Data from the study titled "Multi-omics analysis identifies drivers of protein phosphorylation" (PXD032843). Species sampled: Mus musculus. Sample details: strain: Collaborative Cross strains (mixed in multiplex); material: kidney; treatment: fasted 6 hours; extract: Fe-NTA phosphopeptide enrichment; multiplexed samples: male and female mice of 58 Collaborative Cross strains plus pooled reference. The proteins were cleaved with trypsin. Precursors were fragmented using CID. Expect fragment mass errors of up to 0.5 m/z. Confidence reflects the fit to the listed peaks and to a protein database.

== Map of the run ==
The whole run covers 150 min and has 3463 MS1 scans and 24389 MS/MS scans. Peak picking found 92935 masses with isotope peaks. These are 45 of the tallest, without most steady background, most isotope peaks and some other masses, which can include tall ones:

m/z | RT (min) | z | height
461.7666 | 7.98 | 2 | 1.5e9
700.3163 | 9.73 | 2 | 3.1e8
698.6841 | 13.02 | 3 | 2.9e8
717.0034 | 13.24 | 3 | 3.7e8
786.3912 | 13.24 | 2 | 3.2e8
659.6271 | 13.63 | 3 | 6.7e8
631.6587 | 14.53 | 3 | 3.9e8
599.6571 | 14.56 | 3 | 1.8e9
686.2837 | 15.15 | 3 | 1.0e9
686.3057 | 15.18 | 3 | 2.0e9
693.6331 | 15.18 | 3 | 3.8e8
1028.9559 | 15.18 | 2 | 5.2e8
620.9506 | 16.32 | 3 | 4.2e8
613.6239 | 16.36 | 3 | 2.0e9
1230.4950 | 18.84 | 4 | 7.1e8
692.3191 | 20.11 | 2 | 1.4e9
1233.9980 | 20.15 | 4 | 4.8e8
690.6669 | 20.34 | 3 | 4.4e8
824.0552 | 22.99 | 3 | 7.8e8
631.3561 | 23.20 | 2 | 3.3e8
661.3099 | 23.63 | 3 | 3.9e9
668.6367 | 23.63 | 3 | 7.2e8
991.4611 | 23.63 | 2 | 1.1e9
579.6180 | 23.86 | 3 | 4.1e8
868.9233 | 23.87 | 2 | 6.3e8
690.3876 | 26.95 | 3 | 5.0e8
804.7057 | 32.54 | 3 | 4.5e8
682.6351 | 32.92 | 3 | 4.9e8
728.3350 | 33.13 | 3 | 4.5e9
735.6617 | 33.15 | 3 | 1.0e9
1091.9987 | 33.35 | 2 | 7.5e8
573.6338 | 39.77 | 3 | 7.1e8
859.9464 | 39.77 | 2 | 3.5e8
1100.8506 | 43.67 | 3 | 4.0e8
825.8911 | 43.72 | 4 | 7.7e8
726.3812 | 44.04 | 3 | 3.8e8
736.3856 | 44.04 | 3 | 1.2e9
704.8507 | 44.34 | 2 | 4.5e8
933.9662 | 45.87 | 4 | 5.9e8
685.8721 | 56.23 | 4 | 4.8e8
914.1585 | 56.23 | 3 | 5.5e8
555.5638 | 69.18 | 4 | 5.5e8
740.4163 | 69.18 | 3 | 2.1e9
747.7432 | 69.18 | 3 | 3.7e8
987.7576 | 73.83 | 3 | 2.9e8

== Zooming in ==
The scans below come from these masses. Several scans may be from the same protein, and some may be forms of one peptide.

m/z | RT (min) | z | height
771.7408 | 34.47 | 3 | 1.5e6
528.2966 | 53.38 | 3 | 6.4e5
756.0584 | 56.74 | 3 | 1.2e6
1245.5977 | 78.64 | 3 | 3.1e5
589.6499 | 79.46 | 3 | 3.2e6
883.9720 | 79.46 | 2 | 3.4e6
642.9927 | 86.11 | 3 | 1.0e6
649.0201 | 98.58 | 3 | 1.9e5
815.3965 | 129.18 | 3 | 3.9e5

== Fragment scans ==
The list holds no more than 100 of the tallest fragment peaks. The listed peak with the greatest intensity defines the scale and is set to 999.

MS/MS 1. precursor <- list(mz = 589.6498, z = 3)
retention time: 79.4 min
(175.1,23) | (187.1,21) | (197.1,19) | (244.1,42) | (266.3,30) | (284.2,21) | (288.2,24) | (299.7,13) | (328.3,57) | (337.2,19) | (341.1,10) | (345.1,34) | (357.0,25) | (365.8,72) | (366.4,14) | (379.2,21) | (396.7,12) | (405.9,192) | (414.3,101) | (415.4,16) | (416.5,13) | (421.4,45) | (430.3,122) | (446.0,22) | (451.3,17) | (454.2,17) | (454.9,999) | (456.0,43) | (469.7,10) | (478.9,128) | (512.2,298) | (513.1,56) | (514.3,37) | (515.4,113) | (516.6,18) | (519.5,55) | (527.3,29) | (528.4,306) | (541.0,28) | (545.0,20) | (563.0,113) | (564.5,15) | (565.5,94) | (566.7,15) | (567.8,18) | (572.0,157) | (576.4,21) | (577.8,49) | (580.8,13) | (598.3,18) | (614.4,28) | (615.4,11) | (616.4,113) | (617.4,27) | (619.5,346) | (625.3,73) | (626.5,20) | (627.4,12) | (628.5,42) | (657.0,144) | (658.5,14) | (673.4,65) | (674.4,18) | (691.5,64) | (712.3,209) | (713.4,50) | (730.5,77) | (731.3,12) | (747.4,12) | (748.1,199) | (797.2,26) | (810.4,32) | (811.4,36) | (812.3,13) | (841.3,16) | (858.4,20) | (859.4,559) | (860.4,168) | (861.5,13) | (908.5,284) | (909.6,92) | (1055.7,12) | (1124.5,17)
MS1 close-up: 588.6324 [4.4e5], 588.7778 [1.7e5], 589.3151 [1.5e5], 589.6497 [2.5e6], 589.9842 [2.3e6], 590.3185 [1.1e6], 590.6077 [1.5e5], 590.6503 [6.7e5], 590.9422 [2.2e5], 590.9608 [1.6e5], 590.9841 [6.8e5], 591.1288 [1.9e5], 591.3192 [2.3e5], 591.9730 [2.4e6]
Fragment matches: 175.1 (y1 +R); 288.2 (y2 +L); 512.2 (y4 +GS[Phospho]); 625.3 (y5 +L); 712.3 (y6 +S); 811.4 (y7 +V); 908.5 (y8 +P); 454.9 (y8 2+); 576.4 (y11 2+ +GGE); 515.4 (b2 +[TMTpro]-PL); 616.4 (b3 +T); 673.4 (b4 +G); 730.5 (b5 +G); 859.4 (b6 +E); 430.3 (b6 2+); 478.9 (b7 2+ +P); 528.4 (b8 2+ +V); 572.0 (b9 2+ +S); 628.5 (b10 2+ +L); 657.0 (b11 2+ +G); 414.3 (y4-H3PO4); 614.4 (y6-H3PO4); 810.4 (y8-H3PO4); 405.9 (y8-H3PO4 2+); 577.8 (y12-H3PO4 2+); 563.0 (b9-H2O 2+); 619.5 (b10-H2O 2+); 691.5 (b12-H3PO4 2+); 748.1 (b13-H3PO4 2+); 415.4 (y4-H3PO4 iso1); 513.1 (y4 iso1); 615.4 (y6-H3PO4 iso1); 617.4 (b3 iso1); 674.4 (b4 iso1); 731.3 (b5 iso1); 812.3 (y7 iso1); 860.4 (b6 iso1); 909.6 (y8 iso1)
Best hit: [TMTpro]-PLTGGEPVSLGS[Phospho]LR (strong, 90%) / [TMTpro]-PLTGGEPVS[Phospho]LGSLR (very weak, 5%)
Protein: Glutathione peroxidase 1 (Gpx1, P11352)

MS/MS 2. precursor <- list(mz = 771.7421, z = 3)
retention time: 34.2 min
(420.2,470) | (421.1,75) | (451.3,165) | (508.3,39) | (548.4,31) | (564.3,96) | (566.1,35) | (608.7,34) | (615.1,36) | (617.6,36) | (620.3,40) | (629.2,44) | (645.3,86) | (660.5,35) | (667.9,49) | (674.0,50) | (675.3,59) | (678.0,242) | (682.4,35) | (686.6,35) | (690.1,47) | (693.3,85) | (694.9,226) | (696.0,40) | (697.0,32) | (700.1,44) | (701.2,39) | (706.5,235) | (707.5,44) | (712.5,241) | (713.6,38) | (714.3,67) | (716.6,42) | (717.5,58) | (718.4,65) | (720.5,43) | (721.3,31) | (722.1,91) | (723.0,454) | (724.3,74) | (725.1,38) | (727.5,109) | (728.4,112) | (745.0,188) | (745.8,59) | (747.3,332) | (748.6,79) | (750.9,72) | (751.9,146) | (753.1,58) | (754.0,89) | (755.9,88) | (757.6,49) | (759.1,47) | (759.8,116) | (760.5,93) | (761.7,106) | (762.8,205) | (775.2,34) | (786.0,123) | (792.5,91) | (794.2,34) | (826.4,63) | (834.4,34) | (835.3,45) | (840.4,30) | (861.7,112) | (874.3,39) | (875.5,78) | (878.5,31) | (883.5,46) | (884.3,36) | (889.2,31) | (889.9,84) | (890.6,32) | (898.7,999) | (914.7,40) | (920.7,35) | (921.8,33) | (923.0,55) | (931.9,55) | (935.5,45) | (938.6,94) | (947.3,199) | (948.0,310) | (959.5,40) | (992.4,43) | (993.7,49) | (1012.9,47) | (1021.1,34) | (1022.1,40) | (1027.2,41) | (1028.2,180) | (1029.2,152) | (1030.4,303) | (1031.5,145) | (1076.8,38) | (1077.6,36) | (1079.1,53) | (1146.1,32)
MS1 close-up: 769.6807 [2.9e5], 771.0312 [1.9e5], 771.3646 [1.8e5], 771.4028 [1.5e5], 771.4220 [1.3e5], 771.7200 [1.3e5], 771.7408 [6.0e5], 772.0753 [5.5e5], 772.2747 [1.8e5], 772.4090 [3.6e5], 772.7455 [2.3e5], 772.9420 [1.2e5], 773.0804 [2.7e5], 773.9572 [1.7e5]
Fragment matches: 451.3 (y1 +K[TMTpro]); 564.3 (y2 +L); 693.3 (y3 +E); 792.5 (y4 +V); 959.5 (y5 +S[Phospho]); 420.2 (b1 +[TMTpro]-D); 645.3 (b3 +PQ); 678.0 (b10 2+); 706.5 (y9-H2O 2+); 938.6 (y14-H2O 2+); 712.5 (b11-H3PO4 2+); 898.7 (y13 2+ or y14-H3PO4 2+); 421.1 (b1 iso1)
Best hit: [TMTpro]-DPQPAAQARDS[Phospho]VELK[TMTpro] (very strong, 99%)
Protein: Solute carrier family 38 member 10 (Slc38a10, Q5I012)

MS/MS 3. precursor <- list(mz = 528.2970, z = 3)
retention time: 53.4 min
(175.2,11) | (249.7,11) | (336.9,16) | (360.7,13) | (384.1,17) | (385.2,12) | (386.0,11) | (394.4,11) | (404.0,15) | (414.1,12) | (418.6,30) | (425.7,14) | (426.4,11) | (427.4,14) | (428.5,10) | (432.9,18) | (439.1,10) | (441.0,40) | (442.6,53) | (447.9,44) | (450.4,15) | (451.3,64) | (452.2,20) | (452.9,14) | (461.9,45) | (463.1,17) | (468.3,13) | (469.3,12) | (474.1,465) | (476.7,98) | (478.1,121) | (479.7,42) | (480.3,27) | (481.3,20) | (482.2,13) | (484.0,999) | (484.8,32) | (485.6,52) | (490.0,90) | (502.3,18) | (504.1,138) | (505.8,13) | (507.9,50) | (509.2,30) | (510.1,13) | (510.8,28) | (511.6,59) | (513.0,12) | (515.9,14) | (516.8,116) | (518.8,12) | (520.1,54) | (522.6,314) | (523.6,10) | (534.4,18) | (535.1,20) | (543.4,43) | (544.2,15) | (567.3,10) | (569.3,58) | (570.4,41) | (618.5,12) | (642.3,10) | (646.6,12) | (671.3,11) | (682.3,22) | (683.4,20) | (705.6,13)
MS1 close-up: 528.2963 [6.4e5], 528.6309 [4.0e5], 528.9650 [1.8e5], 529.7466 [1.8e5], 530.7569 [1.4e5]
Fragment matches: none made
Best hit: no confident match

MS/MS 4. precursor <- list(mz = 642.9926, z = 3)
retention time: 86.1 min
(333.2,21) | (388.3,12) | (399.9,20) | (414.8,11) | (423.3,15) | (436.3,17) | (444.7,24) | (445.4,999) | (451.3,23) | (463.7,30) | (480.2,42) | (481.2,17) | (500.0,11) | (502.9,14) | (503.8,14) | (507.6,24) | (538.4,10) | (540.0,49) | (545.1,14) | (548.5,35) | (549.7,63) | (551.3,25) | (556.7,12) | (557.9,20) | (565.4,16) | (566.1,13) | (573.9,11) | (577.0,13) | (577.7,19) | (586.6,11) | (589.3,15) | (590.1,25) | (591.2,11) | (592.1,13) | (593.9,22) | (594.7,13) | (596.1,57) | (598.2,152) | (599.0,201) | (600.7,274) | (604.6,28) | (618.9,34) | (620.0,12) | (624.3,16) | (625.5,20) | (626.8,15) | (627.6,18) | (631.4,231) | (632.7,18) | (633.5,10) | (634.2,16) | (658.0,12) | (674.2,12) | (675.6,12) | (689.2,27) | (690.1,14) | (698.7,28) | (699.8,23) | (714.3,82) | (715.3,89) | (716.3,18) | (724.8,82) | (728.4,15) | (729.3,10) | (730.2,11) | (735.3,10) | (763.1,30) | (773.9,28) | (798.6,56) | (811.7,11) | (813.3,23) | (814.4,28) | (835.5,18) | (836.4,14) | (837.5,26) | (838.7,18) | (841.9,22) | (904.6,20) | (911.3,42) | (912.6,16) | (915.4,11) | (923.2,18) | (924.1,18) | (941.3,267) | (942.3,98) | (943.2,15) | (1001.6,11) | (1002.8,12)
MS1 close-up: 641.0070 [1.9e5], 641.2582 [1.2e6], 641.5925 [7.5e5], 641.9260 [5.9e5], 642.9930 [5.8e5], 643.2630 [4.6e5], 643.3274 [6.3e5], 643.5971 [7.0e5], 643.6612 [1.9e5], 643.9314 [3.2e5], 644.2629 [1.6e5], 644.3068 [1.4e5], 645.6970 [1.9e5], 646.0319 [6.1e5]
Fragment matches: 333.2 (y3 +SAR); 480.2 (y4 +F); 551.3 (y5 +A); 714.3 (y6 +Y); 813.3 (y7 +V); 600.7 (y11 2+); 557.9 (b8 2+); 724.8 (b11 2+ +VYA); 598.2 (b9-H2O 2+); 715.3 (b11-H2O 2+); 481.2 (y4 iso1)
Best hit: [TMTpro]-LS[Phospho]AAAQSTVYAFSAR (strong, 85%)
Protein: Glutathione peroxidase 1 (Gpx1, P11352)

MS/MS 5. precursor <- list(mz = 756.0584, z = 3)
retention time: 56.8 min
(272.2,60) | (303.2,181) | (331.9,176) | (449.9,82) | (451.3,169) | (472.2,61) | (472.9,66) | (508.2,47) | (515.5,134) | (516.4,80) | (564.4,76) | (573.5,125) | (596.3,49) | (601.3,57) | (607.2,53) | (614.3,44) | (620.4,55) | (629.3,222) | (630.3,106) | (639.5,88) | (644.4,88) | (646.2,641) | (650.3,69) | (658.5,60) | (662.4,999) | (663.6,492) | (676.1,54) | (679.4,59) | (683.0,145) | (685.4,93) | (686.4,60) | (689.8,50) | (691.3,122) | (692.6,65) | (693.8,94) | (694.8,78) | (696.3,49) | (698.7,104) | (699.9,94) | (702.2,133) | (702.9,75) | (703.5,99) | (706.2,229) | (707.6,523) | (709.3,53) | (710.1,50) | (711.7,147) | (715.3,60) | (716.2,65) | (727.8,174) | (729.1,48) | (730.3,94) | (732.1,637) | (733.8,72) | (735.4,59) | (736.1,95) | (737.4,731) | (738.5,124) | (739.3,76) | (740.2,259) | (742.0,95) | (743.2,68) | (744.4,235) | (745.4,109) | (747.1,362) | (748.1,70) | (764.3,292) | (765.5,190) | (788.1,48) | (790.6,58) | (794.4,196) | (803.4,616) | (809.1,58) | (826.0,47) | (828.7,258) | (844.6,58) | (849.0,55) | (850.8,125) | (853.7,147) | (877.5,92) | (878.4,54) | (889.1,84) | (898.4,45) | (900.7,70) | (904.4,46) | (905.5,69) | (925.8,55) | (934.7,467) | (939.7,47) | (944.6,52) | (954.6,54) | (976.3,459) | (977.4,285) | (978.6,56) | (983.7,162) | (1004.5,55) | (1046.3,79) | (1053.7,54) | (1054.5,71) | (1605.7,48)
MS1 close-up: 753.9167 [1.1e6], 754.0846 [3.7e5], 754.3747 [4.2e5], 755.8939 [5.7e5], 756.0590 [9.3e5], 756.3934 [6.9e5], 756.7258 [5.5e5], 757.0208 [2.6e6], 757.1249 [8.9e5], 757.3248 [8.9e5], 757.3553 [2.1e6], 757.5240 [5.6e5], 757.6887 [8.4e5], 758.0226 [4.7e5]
Fragment matches: 451.3 (y1 +K[TMTpro]); 662.4 (y3 +PN); 331.9 (y3 2+); 472.2 (y6 2+ +PAI); 646.2 (y9 2+ +PYS); 850.8 (y13 2+); 877.5 (b6); 976.3 (b7 +V); 803.4 (b13 2+); 644.4 (y3-H2O); 889.1 (y15-H3PO4 2+); 737.4 (b12-H2O 2+); 663.6 (y3 iso1); 977.4 (b7 iso1)
Best hit: [TMTpro]-SSSS[Phospho]SGVPYSPAIPNK[TMTpro] (very weak, 35%) / [TMTpro]-SSSSSGVPYS[Phospho]PAIPNK[TMTpro] (very weak, 25%) / [TMTpro]-SSSSS[Phospho]GVPYSPAIPNK[TMTpro] (very weak, 20%) / [TMTpro]-SS[Phospho]SSSGVPYSPAIPNK[TMTpro] (very weak, 10%)
Protein: Exocyst complex component 7 (Exoc7, O35250)

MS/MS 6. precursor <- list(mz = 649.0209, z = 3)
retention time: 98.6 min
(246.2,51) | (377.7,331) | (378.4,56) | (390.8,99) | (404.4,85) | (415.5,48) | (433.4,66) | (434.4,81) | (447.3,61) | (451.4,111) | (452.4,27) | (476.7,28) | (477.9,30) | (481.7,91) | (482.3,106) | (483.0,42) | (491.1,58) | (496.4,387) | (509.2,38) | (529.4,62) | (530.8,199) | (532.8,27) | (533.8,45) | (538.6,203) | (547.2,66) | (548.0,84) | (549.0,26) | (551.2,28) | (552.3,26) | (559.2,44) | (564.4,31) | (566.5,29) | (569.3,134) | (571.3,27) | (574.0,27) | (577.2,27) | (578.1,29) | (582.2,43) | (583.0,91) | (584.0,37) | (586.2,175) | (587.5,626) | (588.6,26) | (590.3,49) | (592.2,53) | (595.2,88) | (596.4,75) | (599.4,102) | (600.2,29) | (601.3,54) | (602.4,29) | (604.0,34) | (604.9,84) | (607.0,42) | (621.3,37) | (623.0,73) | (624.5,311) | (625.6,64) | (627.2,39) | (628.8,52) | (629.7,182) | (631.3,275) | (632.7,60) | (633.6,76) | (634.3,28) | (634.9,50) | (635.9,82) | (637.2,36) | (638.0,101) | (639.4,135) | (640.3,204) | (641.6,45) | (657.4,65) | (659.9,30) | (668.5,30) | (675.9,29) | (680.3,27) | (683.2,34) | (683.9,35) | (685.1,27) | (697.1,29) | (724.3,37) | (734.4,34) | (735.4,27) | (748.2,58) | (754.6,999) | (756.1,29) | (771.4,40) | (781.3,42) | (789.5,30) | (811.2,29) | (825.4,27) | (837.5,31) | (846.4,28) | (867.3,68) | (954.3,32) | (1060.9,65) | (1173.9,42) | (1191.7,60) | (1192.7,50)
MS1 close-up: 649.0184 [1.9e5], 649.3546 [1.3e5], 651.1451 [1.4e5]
Fragment matches: 246.2 (y2 +AR); 529.4 (y5 +PAD); 586.2 (y6 +G); 754.6 (y8 +PA); 377.7 (y8 2+); 434.4 (y9 2+ +L); 583.0 (y12 2+ +PLS); 404.4 (b1 +[TMTpro]-V); 496.4 (b6 2+); 1191.7 (b8 +SL); 569.3 (y6-NH3); 639.4 (y7-H2O); 640.3 (y7-NH3); 587.5 (b8-H2O 2+); 635.9 (b9-H2O 2+); 631.3 (b10-H3PO4 2+); 1192.7 (b8 iso1)
Best hit: [TMTpro]-VPLS[Phospho]PLSLPAGPADAR (very strong, 99%)
Protein: CREB-regulated transcription coactivator 2 (Crtc2, Q3U182)

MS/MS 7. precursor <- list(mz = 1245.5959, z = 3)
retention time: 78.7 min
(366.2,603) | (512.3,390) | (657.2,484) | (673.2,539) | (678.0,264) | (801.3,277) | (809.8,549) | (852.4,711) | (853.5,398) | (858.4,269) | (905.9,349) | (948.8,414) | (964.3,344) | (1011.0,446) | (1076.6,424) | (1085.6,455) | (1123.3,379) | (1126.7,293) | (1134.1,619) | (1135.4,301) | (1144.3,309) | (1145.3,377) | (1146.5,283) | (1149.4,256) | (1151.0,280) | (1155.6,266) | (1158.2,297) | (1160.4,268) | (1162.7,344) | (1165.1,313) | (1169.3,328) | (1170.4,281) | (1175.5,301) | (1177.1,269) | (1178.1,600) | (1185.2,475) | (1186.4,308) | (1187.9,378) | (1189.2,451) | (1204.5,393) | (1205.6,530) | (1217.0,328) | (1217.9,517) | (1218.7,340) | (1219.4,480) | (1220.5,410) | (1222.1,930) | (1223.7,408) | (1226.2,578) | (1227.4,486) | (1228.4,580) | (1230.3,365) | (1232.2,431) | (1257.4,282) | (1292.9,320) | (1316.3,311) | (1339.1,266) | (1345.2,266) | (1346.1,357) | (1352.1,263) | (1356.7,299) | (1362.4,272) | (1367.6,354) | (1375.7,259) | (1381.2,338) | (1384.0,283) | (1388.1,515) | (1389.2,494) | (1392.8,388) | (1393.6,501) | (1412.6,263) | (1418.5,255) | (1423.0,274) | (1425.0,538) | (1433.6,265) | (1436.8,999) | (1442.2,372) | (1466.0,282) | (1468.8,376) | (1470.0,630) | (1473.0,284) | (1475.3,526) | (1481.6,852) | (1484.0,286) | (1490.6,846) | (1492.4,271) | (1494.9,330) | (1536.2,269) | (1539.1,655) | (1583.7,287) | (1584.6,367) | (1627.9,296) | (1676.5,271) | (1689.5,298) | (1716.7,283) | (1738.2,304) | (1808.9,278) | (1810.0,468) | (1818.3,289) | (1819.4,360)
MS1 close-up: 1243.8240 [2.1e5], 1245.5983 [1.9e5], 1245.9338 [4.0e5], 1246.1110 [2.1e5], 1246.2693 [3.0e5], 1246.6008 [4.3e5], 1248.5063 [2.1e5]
Fragment matches: 852.4 (y8); 1204.5 (y12); 1367.6 (y13 +Y); 1468.8 (y14 +T); 1808.9 (y17 +PQD); 1011.0 (y19 2+ +PN); 1226.2 (y23 2+); 1345.2 (y25 2+ +HT); 801.3 (b12 2+); 1076.6 (b17 2+); 1134.1 (b18 2+ +D); 1442.2 (b24 2+); 1539.1 (b26 2+ +PP); 1155.6 (a8); 1257.4 (b20-H2O 2+ or b20-NH3 2+); 1433.6 (b24-H2O 2+ or b24-NH3 2+); 1490.6 (b25 2+ or b26-H3PO4 2+); 1583.7 (y15 or b12-H2O); 853.5 (y8 iso1)
Best hit: [TMTpro]-TSSDS[Phospho]ALHTSVMNPNPQDTYPGPTPPSVLPSR (very weak, 25%) / [TMTpro]-TS[Phospho]SDSALHTSVMNPNPQDTYPGPTPPSVLPSR (very weak, 25%) / [TMTpro]-TSS[Phospho]DSALHTSVMNPNPQDTYPGPTPPSVLPSR (very weak, 25%) / [TMTpro]-TSSDSALHTS[Phospho]VMNPNPQDTYPGPTPPSVLPSR (very weak, 5%)
Protein: CREB-regulated transcription coactivator 2 (Crtc2, Q3U182), if the peptide is right

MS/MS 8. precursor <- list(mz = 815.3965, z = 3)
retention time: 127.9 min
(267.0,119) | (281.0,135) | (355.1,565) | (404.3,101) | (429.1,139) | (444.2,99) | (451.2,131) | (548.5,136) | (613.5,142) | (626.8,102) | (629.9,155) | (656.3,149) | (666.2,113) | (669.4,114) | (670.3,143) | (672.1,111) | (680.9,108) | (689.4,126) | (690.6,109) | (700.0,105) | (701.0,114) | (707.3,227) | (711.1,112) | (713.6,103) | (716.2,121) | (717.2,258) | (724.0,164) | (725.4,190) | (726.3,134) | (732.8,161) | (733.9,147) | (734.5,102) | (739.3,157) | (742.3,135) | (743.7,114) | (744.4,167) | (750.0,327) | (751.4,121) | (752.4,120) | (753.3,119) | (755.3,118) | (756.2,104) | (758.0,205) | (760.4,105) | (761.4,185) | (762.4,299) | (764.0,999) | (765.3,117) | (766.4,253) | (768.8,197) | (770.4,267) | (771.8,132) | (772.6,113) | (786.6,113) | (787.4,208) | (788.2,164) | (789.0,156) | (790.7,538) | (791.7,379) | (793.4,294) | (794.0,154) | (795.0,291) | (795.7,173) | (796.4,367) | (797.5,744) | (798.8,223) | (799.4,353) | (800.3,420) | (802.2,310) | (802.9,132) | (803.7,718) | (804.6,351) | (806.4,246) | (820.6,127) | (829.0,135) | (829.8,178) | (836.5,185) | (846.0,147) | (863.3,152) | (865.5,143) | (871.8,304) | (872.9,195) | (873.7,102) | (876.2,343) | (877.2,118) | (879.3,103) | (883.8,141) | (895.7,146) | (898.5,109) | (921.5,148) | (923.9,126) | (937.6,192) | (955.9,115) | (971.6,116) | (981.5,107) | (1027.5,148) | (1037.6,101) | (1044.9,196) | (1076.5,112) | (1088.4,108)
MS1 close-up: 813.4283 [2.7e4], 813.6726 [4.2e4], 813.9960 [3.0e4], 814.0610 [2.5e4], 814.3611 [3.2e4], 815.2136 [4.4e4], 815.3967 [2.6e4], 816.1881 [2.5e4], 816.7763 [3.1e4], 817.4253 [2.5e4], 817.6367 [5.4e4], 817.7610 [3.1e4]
Fragment matches: 444.2 (y4); 787.4 (y7 +SQQ); 764.0 (b11-H2O 2+)
Best hit: [TMTpro]-TIDIEPDIETLLSQQS[Phospho]GNS (moderate, 80%) / [TMTpro]-TIDIEPDIETLLSQQSGNS[Phospho] (very weak, 10%)
Protein: Glutathione peroxidase 1 (Gpx1, P11352)

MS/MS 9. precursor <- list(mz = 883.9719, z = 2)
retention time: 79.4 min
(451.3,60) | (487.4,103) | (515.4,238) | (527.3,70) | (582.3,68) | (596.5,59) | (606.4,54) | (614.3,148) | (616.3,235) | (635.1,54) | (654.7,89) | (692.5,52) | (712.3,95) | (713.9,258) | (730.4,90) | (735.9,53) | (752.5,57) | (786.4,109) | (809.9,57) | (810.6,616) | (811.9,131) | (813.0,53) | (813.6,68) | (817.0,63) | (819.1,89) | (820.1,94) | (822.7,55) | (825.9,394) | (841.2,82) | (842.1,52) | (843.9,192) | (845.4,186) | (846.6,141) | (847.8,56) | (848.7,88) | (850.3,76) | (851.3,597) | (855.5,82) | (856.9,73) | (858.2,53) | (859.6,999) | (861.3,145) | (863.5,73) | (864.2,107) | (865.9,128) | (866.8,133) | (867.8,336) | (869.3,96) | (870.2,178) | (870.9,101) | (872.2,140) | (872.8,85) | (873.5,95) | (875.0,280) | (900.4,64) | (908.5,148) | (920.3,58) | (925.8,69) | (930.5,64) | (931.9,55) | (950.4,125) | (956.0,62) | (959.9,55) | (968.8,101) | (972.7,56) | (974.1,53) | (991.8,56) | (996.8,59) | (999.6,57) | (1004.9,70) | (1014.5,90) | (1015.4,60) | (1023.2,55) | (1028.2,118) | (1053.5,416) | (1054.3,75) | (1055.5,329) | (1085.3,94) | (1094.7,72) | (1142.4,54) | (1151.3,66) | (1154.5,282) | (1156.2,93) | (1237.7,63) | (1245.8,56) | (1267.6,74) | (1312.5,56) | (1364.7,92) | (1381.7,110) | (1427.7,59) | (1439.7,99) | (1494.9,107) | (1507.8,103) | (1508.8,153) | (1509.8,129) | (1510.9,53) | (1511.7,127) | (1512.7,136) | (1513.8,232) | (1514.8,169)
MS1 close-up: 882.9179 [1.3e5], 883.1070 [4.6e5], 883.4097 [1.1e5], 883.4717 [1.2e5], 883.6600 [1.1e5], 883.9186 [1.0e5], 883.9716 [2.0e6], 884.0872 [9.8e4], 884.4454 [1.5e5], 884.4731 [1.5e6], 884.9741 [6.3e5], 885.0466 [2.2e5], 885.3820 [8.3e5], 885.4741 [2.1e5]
Same neutral mass as scan 1, in a different charge state and at about the same time. The peaks in common include that scan's b2, b3, b5, b6, y6 and y8.
Fragment matches: 712.3 (y6); 908.5 (y8 +PV); 1094.7 (y10 +GE); 515.4 (b2 +[TMTpro]-PL); 616.3 (b3 +T); 730.4 (b5 +GG); 859.6 (b6 +E); 1055.5 (b8 +PV); 614.3 (y6-H3PO4); 810.6 (y8-H3PO4); 1053.5 (y11-H3PO4); 1154.5 (y12-H3PO4); 1267.6 (y13-H3PO4); 1237.7 (b10-H2O); 1381.7 (b12-H3PO4); 1494.9 (b13-H3PO4); 487.4 (a2); 875.0 (precursor-H2O 2+); 1054.3 (y11-H3PO4 iso1)
Best hit: [TMTpro]-PLTGGEPVSLGS[Phospho]LR (strong, 95%)
Protein: Glutathione peroxidase 1 (Gpx1, P11352)

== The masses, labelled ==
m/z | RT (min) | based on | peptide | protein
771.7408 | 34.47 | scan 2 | [TMTpro]-DPQPAAQARDS[Phospho]VELK[TMTpro] | Slc38a10
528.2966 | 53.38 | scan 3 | unlabelled | -
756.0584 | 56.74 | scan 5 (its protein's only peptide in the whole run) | [TMTpro]-SSSS[Phospho]SGVPYSPAIPNK[TMTpro] (site uncertain) | Exoc7 (rests on one peptide)
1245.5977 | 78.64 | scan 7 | [TMTpro]-TSSDS[Phospho]ALHTSVMNPNPQDTYPGPTPPSVLPSR (only a guess) | Crtc2, if the peptide is right
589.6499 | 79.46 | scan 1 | [TMTpro]-PLTGGEPVSLGS[Phospho]LR (site uncertain) | Gpx1
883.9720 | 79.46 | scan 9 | [TMTpro]-PLTGGEPVSLGS[Phospho]LR | Gpx1
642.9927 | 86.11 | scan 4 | [TMTpro]-LS[Phospho]AAAQSTVYAFSAR | Gpx1
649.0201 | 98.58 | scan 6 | [TMTpro]-VPLS[Phospho]PLSLPAGPADAR | Crtc2
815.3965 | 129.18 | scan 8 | [TMTpro]-TIDIEPDIETLLSQQS[Phospho]GNS (site uncertain) | Gpx1

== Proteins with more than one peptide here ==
- Scans 1, 4, 8 and 9: 3 peptides of Glutathione peroxidase 1 (Gpx1, P11352). These scans cover residues 6-34 and 183-201 of its 201 residues.